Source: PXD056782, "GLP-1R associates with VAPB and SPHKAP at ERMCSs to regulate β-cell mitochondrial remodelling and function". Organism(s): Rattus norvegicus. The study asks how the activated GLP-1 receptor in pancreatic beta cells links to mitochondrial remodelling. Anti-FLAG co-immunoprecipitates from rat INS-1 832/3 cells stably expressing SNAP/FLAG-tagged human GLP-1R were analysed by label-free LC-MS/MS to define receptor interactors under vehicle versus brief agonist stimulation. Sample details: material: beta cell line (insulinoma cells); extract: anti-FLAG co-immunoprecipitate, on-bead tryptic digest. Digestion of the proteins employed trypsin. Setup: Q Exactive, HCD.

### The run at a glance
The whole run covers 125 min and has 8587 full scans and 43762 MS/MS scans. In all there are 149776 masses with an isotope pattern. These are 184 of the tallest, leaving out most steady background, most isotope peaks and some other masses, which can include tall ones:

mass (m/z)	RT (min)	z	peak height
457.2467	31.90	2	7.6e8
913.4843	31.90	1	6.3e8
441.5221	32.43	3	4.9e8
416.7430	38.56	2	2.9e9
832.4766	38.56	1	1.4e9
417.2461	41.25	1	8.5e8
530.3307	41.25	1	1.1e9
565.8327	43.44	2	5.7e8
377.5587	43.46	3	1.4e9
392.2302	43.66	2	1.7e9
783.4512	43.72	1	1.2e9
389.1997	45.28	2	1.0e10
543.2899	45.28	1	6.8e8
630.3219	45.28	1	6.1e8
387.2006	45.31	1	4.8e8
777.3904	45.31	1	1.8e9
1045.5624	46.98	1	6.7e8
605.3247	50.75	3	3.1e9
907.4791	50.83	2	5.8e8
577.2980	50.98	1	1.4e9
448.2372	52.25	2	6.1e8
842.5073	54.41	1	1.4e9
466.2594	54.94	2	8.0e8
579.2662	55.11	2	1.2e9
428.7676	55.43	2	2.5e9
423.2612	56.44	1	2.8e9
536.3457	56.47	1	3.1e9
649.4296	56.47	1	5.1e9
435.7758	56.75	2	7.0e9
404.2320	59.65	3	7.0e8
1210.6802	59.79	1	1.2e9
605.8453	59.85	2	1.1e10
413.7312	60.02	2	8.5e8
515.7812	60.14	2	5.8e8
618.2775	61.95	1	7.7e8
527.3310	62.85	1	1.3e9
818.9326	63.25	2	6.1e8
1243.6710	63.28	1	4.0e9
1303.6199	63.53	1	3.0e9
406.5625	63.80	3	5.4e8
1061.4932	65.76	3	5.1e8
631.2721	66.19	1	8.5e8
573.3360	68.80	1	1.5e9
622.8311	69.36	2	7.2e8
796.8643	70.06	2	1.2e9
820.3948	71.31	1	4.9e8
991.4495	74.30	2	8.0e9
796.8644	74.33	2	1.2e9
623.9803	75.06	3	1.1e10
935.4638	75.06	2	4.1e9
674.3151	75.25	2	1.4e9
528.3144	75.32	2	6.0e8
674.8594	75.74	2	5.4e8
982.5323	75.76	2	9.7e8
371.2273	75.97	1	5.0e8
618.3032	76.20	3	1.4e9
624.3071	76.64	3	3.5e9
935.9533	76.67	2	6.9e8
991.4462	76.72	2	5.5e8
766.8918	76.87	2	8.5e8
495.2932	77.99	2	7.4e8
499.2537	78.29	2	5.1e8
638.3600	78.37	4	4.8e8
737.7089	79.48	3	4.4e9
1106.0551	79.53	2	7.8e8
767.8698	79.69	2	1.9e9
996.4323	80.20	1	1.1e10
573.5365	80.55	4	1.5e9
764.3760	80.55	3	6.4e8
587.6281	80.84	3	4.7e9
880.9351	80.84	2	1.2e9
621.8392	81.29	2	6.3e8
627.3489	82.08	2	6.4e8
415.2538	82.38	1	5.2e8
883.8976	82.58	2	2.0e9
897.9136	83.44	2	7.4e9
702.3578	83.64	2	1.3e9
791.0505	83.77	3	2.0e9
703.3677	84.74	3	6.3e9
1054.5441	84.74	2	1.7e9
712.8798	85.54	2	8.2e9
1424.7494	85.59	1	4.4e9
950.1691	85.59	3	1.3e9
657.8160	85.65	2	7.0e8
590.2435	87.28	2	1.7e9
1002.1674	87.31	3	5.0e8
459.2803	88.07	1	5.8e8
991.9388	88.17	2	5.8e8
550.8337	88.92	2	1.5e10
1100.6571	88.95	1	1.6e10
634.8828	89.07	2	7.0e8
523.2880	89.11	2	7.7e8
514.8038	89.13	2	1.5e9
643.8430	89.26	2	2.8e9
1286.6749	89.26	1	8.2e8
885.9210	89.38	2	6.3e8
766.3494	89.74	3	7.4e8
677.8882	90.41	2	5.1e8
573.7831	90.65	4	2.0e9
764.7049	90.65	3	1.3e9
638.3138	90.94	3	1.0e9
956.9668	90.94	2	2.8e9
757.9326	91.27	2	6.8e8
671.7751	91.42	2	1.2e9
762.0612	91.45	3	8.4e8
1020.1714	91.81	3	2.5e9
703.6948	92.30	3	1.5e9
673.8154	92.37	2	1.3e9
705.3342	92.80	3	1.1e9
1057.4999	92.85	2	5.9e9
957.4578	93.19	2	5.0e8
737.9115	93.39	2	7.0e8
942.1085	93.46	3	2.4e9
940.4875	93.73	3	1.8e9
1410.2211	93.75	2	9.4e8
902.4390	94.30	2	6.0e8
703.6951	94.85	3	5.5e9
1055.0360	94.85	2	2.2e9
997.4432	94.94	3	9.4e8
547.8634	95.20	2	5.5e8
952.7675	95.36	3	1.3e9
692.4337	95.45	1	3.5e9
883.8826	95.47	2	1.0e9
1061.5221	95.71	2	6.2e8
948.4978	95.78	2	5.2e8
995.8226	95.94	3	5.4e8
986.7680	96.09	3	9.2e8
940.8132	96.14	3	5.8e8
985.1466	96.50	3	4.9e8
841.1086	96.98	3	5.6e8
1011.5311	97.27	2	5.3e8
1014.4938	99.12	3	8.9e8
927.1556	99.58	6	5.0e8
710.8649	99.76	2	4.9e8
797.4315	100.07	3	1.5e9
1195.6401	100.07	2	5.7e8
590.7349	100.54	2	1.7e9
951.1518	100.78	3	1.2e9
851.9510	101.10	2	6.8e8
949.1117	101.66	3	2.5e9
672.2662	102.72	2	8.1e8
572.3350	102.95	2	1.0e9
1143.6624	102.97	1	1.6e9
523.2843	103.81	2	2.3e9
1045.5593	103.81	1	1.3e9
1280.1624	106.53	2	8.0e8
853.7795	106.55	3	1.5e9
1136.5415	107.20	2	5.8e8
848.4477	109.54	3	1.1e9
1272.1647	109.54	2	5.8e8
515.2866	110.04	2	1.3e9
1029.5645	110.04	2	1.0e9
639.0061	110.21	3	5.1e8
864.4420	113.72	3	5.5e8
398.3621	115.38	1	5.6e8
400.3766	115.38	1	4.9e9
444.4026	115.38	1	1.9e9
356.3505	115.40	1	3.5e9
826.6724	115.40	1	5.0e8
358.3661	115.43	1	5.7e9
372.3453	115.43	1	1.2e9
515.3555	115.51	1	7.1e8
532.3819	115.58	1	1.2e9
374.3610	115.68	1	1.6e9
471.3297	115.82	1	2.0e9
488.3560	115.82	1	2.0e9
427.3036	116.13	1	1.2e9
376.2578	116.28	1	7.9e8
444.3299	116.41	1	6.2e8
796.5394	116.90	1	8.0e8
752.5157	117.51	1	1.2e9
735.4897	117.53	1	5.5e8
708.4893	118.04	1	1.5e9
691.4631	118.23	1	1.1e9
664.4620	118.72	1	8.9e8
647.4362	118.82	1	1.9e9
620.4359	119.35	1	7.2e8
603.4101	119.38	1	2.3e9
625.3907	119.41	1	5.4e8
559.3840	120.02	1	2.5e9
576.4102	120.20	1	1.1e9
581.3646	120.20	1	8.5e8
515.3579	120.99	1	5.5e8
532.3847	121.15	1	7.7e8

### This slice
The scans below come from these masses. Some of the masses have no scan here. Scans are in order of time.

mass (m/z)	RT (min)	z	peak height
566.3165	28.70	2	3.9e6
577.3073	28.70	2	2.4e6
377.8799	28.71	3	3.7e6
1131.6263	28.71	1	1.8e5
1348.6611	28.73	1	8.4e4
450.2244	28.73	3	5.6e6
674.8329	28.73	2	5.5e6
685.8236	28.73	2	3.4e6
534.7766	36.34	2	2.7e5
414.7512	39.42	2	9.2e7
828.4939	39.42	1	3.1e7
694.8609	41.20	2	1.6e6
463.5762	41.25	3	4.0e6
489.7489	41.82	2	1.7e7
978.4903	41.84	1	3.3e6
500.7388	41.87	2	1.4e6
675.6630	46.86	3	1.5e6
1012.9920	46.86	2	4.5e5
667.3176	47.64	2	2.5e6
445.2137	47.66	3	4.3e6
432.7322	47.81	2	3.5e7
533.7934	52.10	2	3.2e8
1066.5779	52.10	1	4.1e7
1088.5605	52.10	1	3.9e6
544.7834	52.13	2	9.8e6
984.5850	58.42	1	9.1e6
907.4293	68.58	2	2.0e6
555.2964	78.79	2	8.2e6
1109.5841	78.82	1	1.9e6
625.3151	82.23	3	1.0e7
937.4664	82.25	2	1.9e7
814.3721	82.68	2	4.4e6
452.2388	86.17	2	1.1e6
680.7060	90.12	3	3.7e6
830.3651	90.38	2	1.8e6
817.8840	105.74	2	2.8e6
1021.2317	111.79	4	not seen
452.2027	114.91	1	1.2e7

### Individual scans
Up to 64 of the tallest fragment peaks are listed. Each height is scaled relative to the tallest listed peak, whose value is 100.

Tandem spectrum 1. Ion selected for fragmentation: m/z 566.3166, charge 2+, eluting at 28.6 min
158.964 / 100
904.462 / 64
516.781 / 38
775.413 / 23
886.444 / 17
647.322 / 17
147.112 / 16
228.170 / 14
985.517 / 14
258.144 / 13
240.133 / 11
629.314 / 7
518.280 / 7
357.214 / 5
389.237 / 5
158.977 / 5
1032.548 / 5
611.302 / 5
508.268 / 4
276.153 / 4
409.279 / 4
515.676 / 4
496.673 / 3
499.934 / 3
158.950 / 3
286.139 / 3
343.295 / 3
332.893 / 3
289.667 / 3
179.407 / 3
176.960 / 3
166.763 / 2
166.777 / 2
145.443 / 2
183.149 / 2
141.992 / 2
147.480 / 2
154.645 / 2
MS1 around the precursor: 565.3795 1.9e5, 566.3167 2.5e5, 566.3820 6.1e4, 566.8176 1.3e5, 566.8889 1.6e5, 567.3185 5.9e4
Hits:
  VKEKEELEK (very high, 99%)
Interpreted peaks:
147.112	y1
228.170	b2
258.144	y2-18
276.153	y2
357.214	b3
389.237	y3
508.268	y8-17^2+
516.781	y8^2+
518.280	y4
629.314	y5-18
647.322	y5
775.413	y6
886.444	y7-18
904.462	y7
985.517	b8
1032.548	y8

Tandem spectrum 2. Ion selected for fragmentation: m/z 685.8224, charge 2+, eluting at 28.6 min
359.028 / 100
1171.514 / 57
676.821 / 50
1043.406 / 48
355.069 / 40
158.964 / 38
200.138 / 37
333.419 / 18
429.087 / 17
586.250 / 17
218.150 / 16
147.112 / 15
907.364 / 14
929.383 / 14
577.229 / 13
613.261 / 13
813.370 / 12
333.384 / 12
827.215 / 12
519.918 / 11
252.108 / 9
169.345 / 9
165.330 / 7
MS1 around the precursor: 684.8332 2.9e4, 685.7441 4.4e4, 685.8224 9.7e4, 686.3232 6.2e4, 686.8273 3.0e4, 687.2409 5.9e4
Hits:
  AKKDDTDDEIAK plus a sodium ion in place of a proton (+21.982 Da), site not determined (low, 40%)
Interpreted peaks:
147.112	y1
200.138	b2
218.150	y2
586.250	y10^2+
676.821	prec-18^2+
813.370	y7
1043.406	y9
1171.514	y10

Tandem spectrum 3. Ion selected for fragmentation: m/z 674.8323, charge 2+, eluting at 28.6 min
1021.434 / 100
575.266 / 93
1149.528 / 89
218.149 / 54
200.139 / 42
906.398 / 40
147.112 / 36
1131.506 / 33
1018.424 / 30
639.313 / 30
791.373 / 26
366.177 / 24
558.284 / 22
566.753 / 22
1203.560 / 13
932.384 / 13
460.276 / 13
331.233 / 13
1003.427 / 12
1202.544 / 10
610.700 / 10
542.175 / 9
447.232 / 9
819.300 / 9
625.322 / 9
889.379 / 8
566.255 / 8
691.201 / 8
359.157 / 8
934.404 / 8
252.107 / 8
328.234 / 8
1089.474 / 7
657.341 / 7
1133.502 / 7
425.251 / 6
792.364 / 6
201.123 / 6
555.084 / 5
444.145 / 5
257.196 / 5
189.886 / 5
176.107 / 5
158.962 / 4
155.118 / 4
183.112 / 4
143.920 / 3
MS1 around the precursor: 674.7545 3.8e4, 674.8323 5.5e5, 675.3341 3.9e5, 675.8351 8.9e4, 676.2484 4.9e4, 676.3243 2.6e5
Hits:
  AKKDDTDDEIAK (very high, 99%)
Interpreted peaks:
147.112	y1
183.112	b2-17
200.139	b2
201.123	y2-17
218.149	y2
257.196	KK internal
328.234	b3
331.233	y3
359.157	KDD internal
425.251	b4-18
460.276	y4
558.284	b5
566.255	b10^2+
566.753	y10-17^2+
575.266	y10^2+
639.313	y11^2+
791.373	y7
889.379	b8
906.398	y8
1003.427	y9-18
1018.424	b9
1021.434	y9
1131.506	b10
1149.528	y10
1202.544	b11

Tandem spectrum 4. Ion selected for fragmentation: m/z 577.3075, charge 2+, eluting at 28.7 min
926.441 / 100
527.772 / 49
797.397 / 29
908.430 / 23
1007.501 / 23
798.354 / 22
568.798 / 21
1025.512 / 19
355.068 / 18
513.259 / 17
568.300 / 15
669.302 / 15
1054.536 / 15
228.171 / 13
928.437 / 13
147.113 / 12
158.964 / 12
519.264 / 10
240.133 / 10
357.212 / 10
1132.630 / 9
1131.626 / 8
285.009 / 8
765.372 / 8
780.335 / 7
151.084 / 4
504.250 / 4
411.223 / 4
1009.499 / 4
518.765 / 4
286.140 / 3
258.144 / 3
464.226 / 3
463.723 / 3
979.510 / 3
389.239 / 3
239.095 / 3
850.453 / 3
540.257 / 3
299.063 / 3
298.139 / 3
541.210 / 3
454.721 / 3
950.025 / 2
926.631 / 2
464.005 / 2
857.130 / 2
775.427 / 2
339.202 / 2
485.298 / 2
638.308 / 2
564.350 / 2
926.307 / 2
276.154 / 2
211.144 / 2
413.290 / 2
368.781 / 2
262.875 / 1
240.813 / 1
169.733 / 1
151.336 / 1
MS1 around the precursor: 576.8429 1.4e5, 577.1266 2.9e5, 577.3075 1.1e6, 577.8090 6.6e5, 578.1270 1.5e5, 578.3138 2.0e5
Compared with scan 1, the neutral mass is about 21.98 Da heavier. Shared peaks include scan 1's b2, b3, y1, y2 and y3. Moved by the same mass: scan 1's b8 to 1007.501, y4 to 540.257, y5 to 669.302, y6 to 797.397, y7 to 926.441.
Hits:
  VKEKEELEK with a sodium ion in place of a proton (+21.982 Da); the site is not settled (high, 90%)
Interpreted peaks:
147.113	y1
211.144	b2-17
228.171	b2
258.144	y2-18
276.154	y2
339.202	b3-18
357.212	b3
389.239	y3
454.721	y7-18^2+
463.723	y7^2+
464.226	y7^2+ iso1
504.250	b8^2+
518.765	y8-18^2+
519.264	y8-17^2+
527.772	y8^2+
540.257	y4
568.300	prec-18^2+
568.798	prec-17^2+
669.302	y5
765.372	b6
797.397	y6
908.430	y7-18
926.441	y7
979.510	a8
1007.501	b8
1054.536	y8

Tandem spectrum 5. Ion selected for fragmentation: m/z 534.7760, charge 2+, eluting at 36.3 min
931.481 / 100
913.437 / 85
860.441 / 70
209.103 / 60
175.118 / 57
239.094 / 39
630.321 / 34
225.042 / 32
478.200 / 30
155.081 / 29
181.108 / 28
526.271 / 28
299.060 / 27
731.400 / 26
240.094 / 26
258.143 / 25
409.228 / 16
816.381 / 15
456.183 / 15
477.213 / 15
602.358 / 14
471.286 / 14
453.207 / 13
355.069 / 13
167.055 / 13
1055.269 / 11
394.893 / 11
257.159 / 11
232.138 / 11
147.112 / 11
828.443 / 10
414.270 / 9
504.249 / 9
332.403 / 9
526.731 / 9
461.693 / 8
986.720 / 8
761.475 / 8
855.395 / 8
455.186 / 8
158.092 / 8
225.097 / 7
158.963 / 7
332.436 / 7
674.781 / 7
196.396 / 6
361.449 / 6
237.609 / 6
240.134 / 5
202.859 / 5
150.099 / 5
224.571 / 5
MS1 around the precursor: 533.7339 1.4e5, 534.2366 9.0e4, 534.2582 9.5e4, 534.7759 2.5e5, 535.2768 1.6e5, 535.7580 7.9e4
Hits:
  HAEELQSVR (very high, 99%)
Interpreted peaks:
158.092	y1-17
175.118	y1
181.108	a2
209.103	b2
257.159	y2-17
602.358	y5
731.400	y6
860.441	y7
931.481	y8

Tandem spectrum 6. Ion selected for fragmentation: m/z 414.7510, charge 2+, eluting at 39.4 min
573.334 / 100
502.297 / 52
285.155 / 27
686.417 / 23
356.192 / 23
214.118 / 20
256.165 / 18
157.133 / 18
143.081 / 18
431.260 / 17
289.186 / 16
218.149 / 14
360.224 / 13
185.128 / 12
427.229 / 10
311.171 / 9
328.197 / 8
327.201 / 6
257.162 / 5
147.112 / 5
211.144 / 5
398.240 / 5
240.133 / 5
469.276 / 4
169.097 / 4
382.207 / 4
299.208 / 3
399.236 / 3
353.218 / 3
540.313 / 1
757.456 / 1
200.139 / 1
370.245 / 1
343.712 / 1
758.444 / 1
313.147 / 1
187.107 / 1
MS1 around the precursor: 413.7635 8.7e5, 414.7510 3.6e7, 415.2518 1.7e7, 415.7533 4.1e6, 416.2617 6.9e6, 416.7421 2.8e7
Hits:
  AAIAAAAAAK (very high, 99%)
Interpreted peaks:
143.081	b2
147.112	y1
157.133	AI-28 internal
185.128	AI internal
200.139	y2-18
214.118	AAA internal
218.149	y2
256.165	b3
285.155	AAAA internal
289.186	y3
299.208	a4
327.201	b4
343.712	y8^2+
360.224	y4
370.245	a5
398.240	b5
431.260	y5
469.276	b6
502.297	y6
540.313	b7
573.334	y7
686.417	y8
757.456	y9

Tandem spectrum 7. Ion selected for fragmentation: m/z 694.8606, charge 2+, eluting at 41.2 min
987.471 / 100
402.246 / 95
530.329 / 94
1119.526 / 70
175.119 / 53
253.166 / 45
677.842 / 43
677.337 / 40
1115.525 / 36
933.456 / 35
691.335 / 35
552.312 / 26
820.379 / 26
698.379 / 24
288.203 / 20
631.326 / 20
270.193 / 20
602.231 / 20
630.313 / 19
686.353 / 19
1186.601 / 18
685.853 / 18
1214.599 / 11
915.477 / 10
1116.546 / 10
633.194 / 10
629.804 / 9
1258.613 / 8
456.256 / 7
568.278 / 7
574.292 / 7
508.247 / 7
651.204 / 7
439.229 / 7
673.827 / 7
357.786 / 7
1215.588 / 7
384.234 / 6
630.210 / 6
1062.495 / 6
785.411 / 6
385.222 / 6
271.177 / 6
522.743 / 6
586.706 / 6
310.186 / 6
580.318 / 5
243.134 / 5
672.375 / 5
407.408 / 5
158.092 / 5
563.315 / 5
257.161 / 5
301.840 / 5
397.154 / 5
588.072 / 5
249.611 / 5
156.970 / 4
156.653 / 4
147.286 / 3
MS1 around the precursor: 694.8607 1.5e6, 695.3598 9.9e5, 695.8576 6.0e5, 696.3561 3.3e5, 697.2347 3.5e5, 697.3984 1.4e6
Hits:
  LRGELESSDQVR (very high, 99%)
Interpreted peaks:
158.092	y1-17
175.119	y1
243.134	EL internal
253.166	b2-17
257.161	y2-17
270.193	b2
310.186	b3-17
384.234	y3-18
385.222	y3-17
402.246	y3
439.229	b4-17
456.256	b4
522.743	y9-18^2+
552.312	b5-17
629.804	y11-17^2+
685.853	prec-18^2+
686.353	prec-17^2+
691.335	y6
698.379	b6
785.411	b7
820.379	y7
933.456	y8
987.471	b9
1062.495	y9
1115.525	b10
1119.526	y10
1186.601	a11
1214.599	b11
1258.613	y11-17

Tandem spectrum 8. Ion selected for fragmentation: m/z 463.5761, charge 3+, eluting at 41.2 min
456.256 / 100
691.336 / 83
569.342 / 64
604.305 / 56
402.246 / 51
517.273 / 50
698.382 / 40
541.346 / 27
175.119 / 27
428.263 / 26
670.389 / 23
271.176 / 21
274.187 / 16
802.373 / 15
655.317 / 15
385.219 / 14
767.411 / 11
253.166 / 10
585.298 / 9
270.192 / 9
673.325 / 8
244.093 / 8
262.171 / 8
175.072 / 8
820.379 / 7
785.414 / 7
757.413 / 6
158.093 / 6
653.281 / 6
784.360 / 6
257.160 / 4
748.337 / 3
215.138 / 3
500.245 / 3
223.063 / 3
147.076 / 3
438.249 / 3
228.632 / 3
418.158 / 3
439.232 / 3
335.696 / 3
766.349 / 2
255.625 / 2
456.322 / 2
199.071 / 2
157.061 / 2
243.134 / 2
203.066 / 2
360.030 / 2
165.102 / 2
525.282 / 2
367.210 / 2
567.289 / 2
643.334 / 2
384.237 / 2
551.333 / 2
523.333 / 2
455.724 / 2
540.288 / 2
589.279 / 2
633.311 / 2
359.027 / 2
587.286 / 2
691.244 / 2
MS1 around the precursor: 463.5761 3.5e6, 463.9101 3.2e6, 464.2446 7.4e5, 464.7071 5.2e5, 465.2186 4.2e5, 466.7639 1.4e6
Same neutral mass as scan 7, at another charge and at about the same time. Shared peaks include that scan's b2, b4, b6, b7, y1, y3, y6 and y7.
Hits:
  LRGELESSDQVR (very high, 99%)
Interpreted peaks:
147.076	SS-28 internal
157.061	SS-18 internal
158.093	y1-17
175.072	SS internal
175.119	y1
203.066	SD internal
215.138	EL-28 internal
228.632	b4^2+
243.134	EL internal
244.093	DQ internal
253.166	b2-17
257.160	y2-17
270.192	b2
274.187	y2
384.237	y3-18
385.219	y3-17
402.246	y3
418.158	SSDQ internal
428.263	a4
438.249	b4-18
439.232	b4-17
456.256	b4
500.245	y4-17
517.273	y4
541.346	a5
551.333	b5-18
569.342	b5
604.305	y5
670.389	a6
673.325	y6-18
691.336	y6
698.382	b6
767.411	b7-18
785.414	b7
802.373	y7-18
820.379	y7

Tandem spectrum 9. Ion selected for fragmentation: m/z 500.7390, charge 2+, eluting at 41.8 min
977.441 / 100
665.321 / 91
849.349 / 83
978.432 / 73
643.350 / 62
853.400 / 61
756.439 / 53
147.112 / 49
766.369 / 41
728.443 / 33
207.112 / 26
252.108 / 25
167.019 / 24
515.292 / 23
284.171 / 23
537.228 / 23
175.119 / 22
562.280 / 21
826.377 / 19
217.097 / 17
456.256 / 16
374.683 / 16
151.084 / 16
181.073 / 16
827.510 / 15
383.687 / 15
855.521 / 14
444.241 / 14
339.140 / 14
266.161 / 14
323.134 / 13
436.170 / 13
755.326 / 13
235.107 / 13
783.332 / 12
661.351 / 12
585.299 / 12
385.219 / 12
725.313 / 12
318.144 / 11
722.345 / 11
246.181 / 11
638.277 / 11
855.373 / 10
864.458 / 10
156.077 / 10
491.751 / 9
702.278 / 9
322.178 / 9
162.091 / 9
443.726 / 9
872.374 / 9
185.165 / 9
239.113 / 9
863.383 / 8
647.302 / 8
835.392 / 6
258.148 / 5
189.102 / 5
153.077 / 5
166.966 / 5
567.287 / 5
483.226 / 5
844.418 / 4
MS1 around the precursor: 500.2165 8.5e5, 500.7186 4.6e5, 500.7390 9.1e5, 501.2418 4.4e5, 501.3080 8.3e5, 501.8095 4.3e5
Hits:
  FSTPEQAAK and a sodium ion in place of a proton (+21.982 Da), position not fixed by the fragments (high, 90%)
Interpreted peaks:
147.112	y1
207.112	a2
217.097	b2-18
235.107	b2
318.144	b3-18
374.683	y7-18^2+
383.687	y7^2+
665.321	y6
755.326	a7
766.369	y7
783.332	b7
835.392	y8-18
853.400	y8

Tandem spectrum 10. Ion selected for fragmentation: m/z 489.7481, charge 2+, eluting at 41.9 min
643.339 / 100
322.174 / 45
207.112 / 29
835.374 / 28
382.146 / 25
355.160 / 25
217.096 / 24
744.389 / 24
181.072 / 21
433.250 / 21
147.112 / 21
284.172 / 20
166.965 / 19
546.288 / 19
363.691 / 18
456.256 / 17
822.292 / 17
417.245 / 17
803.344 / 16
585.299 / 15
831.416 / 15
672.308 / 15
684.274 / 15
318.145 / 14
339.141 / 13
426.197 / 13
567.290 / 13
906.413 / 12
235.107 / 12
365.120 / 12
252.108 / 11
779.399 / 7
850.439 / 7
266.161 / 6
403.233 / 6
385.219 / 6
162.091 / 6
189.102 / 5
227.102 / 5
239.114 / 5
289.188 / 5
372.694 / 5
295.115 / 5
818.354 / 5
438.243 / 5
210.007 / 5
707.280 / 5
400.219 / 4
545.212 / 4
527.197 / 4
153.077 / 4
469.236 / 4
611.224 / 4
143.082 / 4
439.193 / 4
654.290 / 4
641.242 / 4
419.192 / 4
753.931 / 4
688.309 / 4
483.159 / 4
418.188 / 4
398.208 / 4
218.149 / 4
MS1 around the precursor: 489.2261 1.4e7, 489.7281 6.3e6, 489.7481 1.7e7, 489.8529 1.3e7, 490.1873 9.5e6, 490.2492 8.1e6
Relative to scan 9, the neutral mass is about 21.98 Da lighter. The peaks in common include that scan's b2 and y1. Shifted by that mass, divided by the ion's charge: scan 9's y6 to 643.339, y7 to 744.389, y7^2+ to 372.694, y8 to 831.416.
Hits:
  FSTPEQAAK (very high, 99%)
Interpreted peaks:
143.082	AA internal
147.112	y1
207.112	a2
217.096	b2-18
218.149	y2
227.102	PE internal
235.107	b2
289.188	y3
318.145	b3-18
322.174	y6^2+
355.160	PEQ internal
363.691	y7-18^2+
372.694	y7^2+
400.219	y4-17
417.245	y4
426.197	PEQA internal
546.288	y5
643.339	y6
744.389	y7
831.416	y8

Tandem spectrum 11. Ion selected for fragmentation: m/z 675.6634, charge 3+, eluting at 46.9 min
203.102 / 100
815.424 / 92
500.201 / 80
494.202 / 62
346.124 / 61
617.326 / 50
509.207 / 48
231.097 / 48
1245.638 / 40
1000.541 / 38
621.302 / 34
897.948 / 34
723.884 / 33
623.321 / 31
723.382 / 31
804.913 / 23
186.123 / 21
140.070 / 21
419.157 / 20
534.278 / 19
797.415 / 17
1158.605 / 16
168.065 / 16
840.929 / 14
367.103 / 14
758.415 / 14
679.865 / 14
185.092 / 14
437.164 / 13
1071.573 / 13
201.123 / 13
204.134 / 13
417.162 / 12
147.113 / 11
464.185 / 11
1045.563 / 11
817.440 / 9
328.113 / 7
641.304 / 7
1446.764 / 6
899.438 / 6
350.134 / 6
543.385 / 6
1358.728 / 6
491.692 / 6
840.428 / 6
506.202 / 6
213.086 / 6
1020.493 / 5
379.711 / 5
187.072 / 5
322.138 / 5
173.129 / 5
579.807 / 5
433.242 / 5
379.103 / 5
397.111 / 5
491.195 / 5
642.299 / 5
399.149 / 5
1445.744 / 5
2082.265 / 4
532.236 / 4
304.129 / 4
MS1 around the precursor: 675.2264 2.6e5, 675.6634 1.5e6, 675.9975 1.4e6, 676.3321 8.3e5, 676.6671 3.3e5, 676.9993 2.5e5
Hits:
  TEDAYSISSAGKPTPSTQGK (very high, 99%)
Interpreted peaks:
147.113	y1
173.129	SI-28 internal
185.092	PS internal
186.123	y2-18
187.072	DA internal
201.123	SI internal
203.102	a2
204.134	y2
213.086	b2-18
231.097	b2
304.129	AYS-18 internal
322.138	AYS internal
328.113	b3-18
346.124	b3
350.134	DAY internal
399.149	b4-18
417.162	b4
433.242	y4
437.164	DAYS internal
579.807	y12^2+
617.326	y6
623.321	y13^2+
679.865	y14^2+
723.382	y15^2+
723.884	y15^2+ iso1
797.415	y8-18
804.913	y16^2+
815.424	y8
840.428	y17^2+
897.948	y18^2+
1000.541	y10
1071.573	y11
1158.605	y12
1245.638	y13
1358.728	y14
1445.744	y15

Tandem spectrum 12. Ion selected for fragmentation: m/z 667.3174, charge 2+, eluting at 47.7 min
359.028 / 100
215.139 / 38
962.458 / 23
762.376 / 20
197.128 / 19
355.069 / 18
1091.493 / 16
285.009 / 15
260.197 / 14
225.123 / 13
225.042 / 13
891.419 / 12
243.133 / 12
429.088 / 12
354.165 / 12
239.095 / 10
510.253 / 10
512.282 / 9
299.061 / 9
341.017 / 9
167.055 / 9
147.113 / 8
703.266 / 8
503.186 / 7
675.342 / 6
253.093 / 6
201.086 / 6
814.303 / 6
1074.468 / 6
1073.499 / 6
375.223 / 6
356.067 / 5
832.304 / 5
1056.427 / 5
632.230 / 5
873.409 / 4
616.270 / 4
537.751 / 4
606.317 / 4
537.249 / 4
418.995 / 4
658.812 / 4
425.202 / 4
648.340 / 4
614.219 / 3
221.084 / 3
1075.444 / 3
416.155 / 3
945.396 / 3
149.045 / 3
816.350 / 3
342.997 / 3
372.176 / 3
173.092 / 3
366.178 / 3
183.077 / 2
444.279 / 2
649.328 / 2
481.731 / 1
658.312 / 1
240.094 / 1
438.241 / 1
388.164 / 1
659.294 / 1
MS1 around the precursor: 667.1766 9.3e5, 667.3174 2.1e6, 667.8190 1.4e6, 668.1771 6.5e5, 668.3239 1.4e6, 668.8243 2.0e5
Hits:
  ELEAESYHDIK (very high, 99%)
Interpreted peaks:
147.113	y1
173.092	EA-28 internal
183.077	EA-18 internal
201.086	EA internal
215.139	a2
225.123	b2-18
243.133	b2
253.093	HD internal
260.197	y2
354.165	b3-18
366.178	HDI internal
372.176	b3
375.223	y3
388.164	SYH internal
416.155	YHD internal
425.202	b4-18
481.731	y8^2+
503.186	SYHD internal
512.282	y4
537.249	y9-18^2+
537.751	y9-18^2+ iso1
658.312	prec-18^2+
659.294	b6
675.342	y5
762.376	y6
873.409	y7-18
891.419	y7
962.458	y8
1056.427	b9-18
1074.468	y9-17
1091.493	y9

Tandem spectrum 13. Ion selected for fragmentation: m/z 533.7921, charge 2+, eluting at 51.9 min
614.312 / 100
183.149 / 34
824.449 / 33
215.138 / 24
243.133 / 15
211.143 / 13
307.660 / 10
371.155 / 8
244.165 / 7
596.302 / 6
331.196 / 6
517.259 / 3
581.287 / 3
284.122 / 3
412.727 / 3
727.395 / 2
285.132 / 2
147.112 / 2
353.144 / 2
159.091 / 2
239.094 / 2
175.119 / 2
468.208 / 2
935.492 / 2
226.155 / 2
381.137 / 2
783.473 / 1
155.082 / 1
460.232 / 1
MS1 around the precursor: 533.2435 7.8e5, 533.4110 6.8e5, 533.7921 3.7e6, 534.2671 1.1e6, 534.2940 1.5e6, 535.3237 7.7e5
Hits:
  IEPIPGESPK (very high, 99%)
Interpreted peaks:
147.112	y1
155.082	PG internal
183.149	PI-28 internal
211.143	PI internal
215.138	a2
226.155	y2-18
243.133	b2
244.165	y2
284.122	PGE internal
307.660	y6^2+
331.196	y3
371.155	PGES internal
412.727	y8^2+
468.208	PGESP internal
517.259	y5
581.287	PIPGES internal
596.302	y6-18
614.312	y6
727.395	y7
824.449	y8

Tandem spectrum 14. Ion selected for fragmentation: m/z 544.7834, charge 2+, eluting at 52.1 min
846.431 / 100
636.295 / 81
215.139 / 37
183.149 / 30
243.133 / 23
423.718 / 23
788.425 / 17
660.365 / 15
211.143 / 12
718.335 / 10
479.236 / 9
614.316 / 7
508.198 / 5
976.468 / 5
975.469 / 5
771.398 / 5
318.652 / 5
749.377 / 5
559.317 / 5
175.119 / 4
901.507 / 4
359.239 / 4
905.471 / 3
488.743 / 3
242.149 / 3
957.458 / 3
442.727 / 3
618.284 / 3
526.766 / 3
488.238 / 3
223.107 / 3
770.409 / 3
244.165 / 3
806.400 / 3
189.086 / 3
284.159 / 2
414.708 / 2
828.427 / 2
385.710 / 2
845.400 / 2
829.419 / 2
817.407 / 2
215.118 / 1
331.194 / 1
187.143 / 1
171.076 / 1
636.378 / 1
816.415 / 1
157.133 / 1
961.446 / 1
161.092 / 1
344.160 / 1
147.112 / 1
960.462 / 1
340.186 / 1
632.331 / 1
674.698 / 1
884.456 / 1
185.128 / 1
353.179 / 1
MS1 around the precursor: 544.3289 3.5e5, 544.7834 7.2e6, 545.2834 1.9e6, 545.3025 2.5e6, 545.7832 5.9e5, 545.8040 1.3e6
Compared with scan 13, the neutral mass is about 21.98 Da heavier. Shared peaks include that scan's b2, y1, y2 and y3. Shifted by that mass, divided by the ion's charge: scan 13's y6 to 636.295, y6^2+ to 318.652, y7 to 749.377, y8 to 846.431, y8^2+ to 423.718.
Hits:
  IEPIPGESPK with a sodium ion in place of a proton (+21.982 Da); the site is not settled (high, 90%)
Interpreted peaks:
147.112	y1
183.149	PI-28 internal
211.143	PI internal
215.139	a2
243.133	b2
244.165	y2
318.652	y6^2+
331.194	y3
340.186	b3
423.718	y8^2+
479.236	y9-18^2+
488.238	y9^2+
488.743	y9^2+ iso1
618.284	y6-18
636.295	y6
749.377	y7
817.407	a8
828.427	y8-18
845.400	b8
846.431	y8
957.458	y9-18
975.469	y9
976.468	y9 iso1

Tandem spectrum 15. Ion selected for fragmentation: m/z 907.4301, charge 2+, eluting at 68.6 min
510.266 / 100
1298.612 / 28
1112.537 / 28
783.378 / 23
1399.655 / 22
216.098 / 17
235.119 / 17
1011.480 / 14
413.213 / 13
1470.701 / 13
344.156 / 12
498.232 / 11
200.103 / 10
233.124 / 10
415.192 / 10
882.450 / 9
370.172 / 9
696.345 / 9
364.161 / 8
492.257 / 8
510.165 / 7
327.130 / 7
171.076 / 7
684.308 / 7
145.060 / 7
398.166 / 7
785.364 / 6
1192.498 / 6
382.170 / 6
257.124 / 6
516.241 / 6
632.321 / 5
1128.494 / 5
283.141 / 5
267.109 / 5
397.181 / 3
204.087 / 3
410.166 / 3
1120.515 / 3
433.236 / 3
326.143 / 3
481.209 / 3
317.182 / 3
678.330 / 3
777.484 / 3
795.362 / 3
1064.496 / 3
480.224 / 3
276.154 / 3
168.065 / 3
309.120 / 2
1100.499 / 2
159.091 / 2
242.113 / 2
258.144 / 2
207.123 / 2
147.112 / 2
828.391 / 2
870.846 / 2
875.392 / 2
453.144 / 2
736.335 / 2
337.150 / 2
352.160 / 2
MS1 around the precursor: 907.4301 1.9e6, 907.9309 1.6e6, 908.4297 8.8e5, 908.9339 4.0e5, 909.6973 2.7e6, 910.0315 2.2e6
Hits: none found

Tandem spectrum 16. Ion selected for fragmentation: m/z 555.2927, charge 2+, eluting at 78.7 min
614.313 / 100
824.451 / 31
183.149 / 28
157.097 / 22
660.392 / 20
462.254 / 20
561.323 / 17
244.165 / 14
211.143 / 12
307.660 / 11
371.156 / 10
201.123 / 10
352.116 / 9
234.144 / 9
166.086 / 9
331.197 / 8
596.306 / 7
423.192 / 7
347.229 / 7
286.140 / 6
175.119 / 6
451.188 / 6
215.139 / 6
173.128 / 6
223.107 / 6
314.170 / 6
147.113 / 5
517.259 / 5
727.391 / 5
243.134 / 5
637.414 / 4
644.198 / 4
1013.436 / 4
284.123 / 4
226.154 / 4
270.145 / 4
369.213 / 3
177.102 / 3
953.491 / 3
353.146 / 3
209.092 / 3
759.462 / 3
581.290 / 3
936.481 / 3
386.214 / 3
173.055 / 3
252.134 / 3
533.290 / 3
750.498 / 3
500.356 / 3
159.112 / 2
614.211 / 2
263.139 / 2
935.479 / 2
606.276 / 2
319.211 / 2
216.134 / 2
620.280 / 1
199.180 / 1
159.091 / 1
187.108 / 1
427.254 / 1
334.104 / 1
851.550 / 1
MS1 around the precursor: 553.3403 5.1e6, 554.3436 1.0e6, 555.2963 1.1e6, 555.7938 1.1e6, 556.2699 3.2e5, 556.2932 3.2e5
Relative to scan 13, the neutral mass is about 43.00 Da heavier. The peaks in common include scan 13's y1, y2, y3, y5, y6, y6^2+, y7 and y8. Moved by the same mass: scan 13's b2 to 286.140.
Hits:
  (carb)-IEPIPGESPK (high, 90%)
Interpreted peaks:
147.113	y1
157.097	b1
183.149	PI-28 internal
211.143	PI internal
226.154	y2-18
244.165	y2
284.123	PGE internal
286.140	b2
307.660	y6^2+
314.170	y3-17
331.197	y3
371.156	PGES internal
517.259	y5
581.290	PIPGES internal
596.306	y6-18
614.313	y6
727.391	y7
824.451	y8
935.479	y9-18
953.491	y9

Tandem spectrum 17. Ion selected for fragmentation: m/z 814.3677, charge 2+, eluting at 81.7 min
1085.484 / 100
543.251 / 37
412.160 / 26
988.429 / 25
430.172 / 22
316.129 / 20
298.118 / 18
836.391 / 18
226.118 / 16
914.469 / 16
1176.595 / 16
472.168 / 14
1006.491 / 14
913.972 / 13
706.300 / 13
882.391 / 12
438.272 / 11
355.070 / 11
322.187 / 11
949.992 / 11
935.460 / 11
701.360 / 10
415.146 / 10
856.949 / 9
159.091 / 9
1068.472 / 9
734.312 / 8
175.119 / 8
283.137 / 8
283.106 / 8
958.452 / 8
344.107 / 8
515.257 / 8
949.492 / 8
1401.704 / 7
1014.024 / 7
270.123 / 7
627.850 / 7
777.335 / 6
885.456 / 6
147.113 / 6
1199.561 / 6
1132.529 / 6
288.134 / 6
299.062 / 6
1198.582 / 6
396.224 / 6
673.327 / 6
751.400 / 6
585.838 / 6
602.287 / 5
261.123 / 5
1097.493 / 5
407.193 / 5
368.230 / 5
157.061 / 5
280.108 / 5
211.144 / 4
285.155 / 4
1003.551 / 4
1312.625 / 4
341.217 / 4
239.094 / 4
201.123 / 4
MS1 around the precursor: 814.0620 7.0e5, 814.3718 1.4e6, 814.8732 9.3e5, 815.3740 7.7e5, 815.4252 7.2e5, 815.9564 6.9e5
Hits:
  EWNLPPNAPACMER (very high, 99%)
Interpreted peaks:
159.091	immonium W
175.119	y1
211.144	LP internal
283.137	PNA internal
288.134	a2
298.118	b2-18
316.129	b2
412.160	b3-18
430.172	b3
515.257	a4
543.251	b4
706.300	y6
777.335	y7
988.429	y9
1068.472	y10-17
1085.484	y10
1198.582	y11
1312.625	y12

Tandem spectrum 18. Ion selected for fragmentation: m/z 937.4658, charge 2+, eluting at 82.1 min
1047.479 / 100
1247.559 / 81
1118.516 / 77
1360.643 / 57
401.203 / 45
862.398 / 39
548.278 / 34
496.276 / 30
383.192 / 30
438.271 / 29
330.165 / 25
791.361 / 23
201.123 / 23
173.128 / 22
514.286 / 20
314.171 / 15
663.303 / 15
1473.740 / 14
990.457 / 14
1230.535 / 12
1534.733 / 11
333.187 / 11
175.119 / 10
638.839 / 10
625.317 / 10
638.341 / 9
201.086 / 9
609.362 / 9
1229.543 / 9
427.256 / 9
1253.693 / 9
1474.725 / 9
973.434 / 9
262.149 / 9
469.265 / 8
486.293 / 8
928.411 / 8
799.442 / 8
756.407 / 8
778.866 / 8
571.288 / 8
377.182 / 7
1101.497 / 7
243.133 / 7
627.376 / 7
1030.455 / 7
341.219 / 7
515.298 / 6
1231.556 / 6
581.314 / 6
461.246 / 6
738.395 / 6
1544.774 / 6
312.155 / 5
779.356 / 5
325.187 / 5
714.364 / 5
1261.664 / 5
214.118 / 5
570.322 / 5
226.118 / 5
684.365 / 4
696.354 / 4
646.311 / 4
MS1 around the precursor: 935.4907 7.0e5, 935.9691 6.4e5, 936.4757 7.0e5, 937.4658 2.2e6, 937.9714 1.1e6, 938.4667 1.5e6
Hits:
  SIEALLEAGQAQDSQASR (very high, 99%)
Interpreted peaks:
173.128	a2
175.119	y1
201.086	EA internal
201.123	b2
243.133	IE internal
262.149	y2
312.155	b3-18
314.171	IEA internal
330.165	b3
333.187	y3
383.192	b4-18
401.203	b4
427.256	IEAL internal
461.246	y4
486.293	a5
496.276	b5-18
514.286	b5
548.278	y5
609.362	b6-18
627.376	b6
663.303	y6
738.395	b7-18
756.407	b7
791.361	y7
862.398	y8
973.434	y9-17
990.457	y9
1030.455	y10-17
1047.479	y10
1101.497	y11-17
1118.516	y11
1229.543	y12-18
1230.535	y12-17
1247.559	y12
1360.643	y13
1544.774	y15

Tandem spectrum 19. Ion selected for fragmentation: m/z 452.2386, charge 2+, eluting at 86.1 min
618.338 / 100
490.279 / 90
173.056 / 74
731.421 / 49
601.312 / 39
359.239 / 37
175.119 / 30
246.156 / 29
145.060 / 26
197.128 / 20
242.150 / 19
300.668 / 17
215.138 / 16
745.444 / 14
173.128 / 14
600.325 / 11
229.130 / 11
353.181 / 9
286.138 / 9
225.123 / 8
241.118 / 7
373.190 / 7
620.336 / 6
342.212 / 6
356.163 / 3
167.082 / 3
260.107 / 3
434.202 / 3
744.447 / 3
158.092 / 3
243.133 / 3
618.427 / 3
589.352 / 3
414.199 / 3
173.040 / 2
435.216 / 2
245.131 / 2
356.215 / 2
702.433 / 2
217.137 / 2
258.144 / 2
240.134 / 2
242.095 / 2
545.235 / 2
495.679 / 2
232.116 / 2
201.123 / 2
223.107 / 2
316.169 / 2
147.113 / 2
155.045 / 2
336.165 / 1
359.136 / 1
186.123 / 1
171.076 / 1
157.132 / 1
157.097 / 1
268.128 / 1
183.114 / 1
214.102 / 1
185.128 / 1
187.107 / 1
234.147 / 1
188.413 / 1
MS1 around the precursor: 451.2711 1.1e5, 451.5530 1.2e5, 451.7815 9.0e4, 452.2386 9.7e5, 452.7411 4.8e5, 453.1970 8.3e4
Hits:
  (carb)-EIQMLAR (high, 90%)
Interpreted peaks:
145.060	a1
157.132	LA-28 internal
158.092	y1-17
173.056	b1
175.119	y1
185.128	LA internal
217.137	ML-28 internal
229.130	y2-17
242.150	IQ internal
245.131	ML internal
246.156	y2
258.144	a2
260.107	QM internal
268.128	b2-18
286.138	b2
316.169	MLA internal
342.212	y3-17
359.239	y3
373.190	IQM internal
414.199	b3
490.279	y4
545.235	b4
601.312	y5-17
618.338	y5
731.421	y6

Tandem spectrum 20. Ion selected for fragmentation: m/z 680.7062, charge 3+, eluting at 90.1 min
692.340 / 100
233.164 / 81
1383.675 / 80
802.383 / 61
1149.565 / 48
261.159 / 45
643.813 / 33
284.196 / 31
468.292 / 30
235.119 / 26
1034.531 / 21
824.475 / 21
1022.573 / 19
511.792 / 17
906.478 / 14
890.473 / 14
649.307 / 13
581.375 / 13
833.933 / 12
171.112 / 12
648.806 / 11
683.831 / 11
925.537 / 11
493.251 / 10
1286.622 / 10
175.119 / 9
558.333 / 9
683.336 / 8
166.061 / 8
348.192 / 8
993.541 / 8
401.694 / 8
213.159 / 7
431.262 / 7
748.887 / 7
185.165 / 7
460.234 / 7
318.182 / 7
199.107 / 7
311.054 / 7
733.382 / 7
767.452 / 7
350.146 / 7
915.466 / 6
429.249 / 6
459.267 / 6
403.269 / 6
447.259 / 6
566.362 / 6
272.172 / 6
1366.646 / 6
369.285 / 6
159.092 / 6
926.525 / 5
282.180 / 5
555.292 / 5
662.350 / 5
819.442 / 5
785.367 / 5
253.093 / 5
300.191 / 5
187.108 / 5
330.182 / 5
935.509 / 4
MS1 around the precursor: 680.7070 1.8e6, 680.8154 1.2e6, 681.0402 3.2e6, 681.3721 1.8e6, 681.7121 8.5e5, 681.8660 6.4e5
Hits:
  IFIGLIPHDQSNFVNGIR (very high, 99%)
Interpreted peaks:
171.112	IG internal
175.119	y1
233.164	a2
235.119	PH internal
253.093	HD internal
261.159	b2
284.196	IGL internal
318.182	FIG internal
350.146	PHD internal
403.269	a4
431.262	b4
459.267	y4
558.333	y5
643.813	y11^2+
683.336	y12-18^2+
683.831	y12-17^2+
692.340	y12^2+
733.382	b13-17^2+
748.887	y13^2+
819.442	y7
833.933	y15^2+
890.473	y16^2+
906.478	y8
1034.531	y9
1149.565	y10
1286.622	y11
1366.646	y12-17
1383.675	y12

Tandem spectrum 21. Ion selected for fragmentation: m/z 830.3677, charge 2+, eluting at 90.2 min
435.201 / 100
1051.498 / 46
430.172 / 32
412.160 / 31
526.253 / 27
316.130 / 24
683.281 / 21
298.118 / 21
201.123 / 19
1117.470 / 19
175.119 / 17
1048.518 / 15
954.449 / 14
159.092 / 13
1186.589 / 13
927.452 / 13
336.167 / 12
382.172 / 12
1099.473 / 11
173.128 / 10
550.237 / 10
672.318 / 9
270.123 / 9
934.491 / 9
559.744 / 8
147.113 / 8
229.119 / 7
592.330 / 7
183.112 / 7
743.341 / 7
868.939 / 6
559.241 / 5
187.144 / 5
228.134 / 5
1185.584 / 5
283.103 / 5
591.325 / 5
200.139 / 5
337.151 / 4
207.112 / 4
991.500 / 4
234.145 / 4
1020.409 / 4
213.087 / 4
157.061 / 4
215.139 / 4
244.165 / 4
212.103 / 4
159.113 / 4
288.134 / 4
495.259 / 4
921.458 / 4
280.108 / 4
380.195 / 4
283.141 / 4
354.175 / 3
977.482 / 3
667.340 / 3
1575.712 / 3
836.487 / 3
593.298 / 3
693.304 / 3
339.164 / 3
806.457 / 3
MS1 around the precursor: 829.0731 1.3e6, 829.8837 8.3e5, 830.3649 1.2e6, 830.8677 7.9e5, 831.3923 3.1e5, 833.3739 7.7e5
Hits: no reliable match

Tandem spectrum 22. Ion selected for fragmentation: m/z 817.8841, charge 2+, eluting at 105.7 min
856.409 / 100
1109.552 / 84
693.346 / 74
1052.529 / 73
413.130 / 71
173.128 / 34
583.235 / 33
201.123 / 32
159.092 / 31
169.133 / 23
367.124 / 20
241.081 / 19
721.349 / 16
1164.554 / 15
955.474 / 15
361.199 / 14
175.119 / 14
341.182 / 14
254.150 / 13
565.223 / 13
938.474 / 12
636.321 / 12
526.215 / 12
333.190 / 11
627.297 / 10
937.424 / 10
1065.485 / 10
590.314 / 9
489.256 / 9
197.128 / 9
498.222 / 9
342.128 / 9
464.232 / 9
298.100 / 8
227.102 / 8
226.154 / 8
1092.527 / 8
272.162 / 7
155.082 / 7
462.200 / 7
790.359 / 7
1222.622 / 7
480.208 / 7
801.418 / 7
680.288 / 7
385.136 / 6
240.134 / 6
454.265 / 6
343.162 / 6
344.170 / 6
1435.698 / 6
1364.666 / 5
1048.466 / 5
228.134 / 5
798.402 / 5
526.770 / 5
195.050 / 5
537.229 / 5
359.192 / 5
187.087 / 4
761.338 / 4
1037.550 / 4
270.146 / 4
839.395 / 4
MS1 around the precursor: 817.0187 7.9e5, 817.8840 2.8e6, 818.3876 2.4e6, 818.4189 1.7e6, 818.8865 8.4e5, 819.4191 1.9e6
Hits:
  (pyro)-QEGDLGPVYGFQWR (very high, 99%)
Interpreted peaks:
155.082	GP internal
159.092	immonium W
169.133	PV-28 internal
175.119	y1
197.128	PV internal
241.081	b2
254.150	GPV internal
298.100	b3
343.162	GDLG internal
344.170	y2-17
361.199	y2
385.136	a4
413.130	b4
489.256	y3
498.222	a5
526.215	b5
526.770	y8^2+
565.223	b6-18
583.235	b6
636.321	y4
680.288	b7
693.346	y5
856.409	y6
955.474	y7
1052.529	y8
1092.527	y9-17
1109.552	y9

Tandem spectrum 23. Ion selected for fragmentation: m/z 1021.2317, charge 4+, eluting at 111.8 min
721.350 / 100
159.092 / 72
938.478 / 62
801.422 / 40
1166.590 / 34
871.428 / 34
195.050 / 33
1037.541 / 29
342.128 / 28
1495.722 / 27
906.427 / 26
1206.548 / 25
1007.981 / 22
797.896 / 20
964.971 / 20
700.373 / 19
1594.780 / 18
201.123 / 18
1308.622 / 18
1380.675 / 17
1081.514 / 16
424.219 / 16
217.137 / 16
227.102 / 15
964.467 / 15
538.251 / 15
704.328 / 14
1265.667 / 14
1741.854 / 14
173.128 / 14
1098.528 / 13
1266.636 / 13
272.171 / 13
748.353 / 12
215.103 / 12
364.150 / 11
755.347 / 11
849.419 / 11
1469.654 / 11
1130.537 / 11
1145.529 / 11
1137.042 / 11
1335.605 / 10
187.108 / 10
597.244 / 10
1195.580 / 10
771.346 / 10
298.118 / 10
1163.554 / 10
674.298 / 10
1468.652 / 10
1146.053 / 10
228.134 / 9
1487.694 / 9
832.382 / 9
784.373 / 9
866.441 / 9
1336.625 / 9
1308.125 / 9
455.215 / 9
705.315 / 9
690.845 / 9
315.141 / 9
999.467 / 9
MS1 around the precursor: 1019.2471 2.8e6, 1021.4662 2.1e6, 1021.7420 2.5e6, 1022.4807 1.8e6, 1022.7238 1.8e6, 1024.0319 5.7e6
Hits: none found

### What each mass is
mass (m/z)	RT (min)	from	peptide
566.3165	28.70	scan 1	VKEKEELEK
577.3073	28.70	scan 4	VKEKEELEK and a sodium ion in place of a proton (+21.982 Da), position not fixed by the fragments
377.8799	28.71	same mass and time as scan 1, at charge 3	VKEKEELEK
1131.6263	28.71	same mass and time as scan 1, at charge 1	VKEKEELEK
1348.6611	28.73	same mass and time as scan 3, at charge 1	AKKDDTDDEIAK
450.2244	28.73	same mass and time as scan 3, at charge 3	AKKDDTDDEIAK
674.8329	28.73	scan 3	AKKDDTDDEIAK
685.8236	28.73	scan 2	AKKDDTDDEIAK, carrying a sodium ion in place of a proton (+21.982 Da) at an undetermined site (only a guess)
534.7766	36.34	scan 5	HAEELQSVR
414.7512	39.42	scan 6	AAIAAAAAAK
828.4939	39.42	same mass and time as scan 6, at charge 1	AAIAAAAAAK
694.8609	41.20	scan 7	LRGELESSDQVR
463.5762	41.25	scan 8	LRGELESSDQVR
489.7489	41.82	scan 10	FSTPEQAAK
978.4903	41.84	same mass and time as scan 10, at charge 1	FSTPEQAAK
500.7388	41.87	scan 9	FSTPEQAAK + a sodium ion in place of a proton (+21.982 Da) (site open)
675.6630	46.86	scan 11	TEDAYSISSAGKPTPSTQGK
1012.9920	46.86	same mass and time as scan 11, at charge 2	TEDAYSISSAGKPTPSTQGK
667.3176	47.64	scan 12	ELEAESYHDIK
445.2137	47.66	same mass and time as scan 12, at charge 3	ELEAESYHDIK
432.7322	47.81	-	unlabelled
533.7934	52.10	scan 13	IEPIPGESPK
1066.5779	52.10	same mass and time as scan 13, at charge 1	IEPIPGESPK
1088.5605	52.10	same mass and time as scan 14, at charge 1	IEPIPGESPK + a sodium ion in place of a proton (+21.982 Da) (site open)
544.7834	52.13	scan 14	IEPIPGESPK, carrying a sodium ion in place of a proton (+21.982 Da) at an undetermined site
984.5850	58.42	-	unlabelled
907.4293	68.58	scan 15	unlabelled
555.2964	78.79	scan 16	(carb)-IEPIPGESPK
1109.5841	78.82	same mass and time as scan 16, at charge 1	(carb)-IEPIPGESPK
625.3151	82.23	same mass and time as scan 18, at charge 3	SIEALLEAGQAQDSQASR
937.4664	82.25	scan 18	SIEALLEAGQAQDSQASR
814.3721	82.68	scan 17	EWNLPPNAPACMER
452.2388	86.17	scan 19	(carb)-EIQMLAR
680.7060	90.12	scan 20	IFIGLIPHDQSNFVNGIR
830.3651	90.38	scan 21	unlabelled
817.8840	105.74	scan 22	(pyro)-QEGDLGPVYGFQWR
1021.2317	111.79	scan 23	unlabelled
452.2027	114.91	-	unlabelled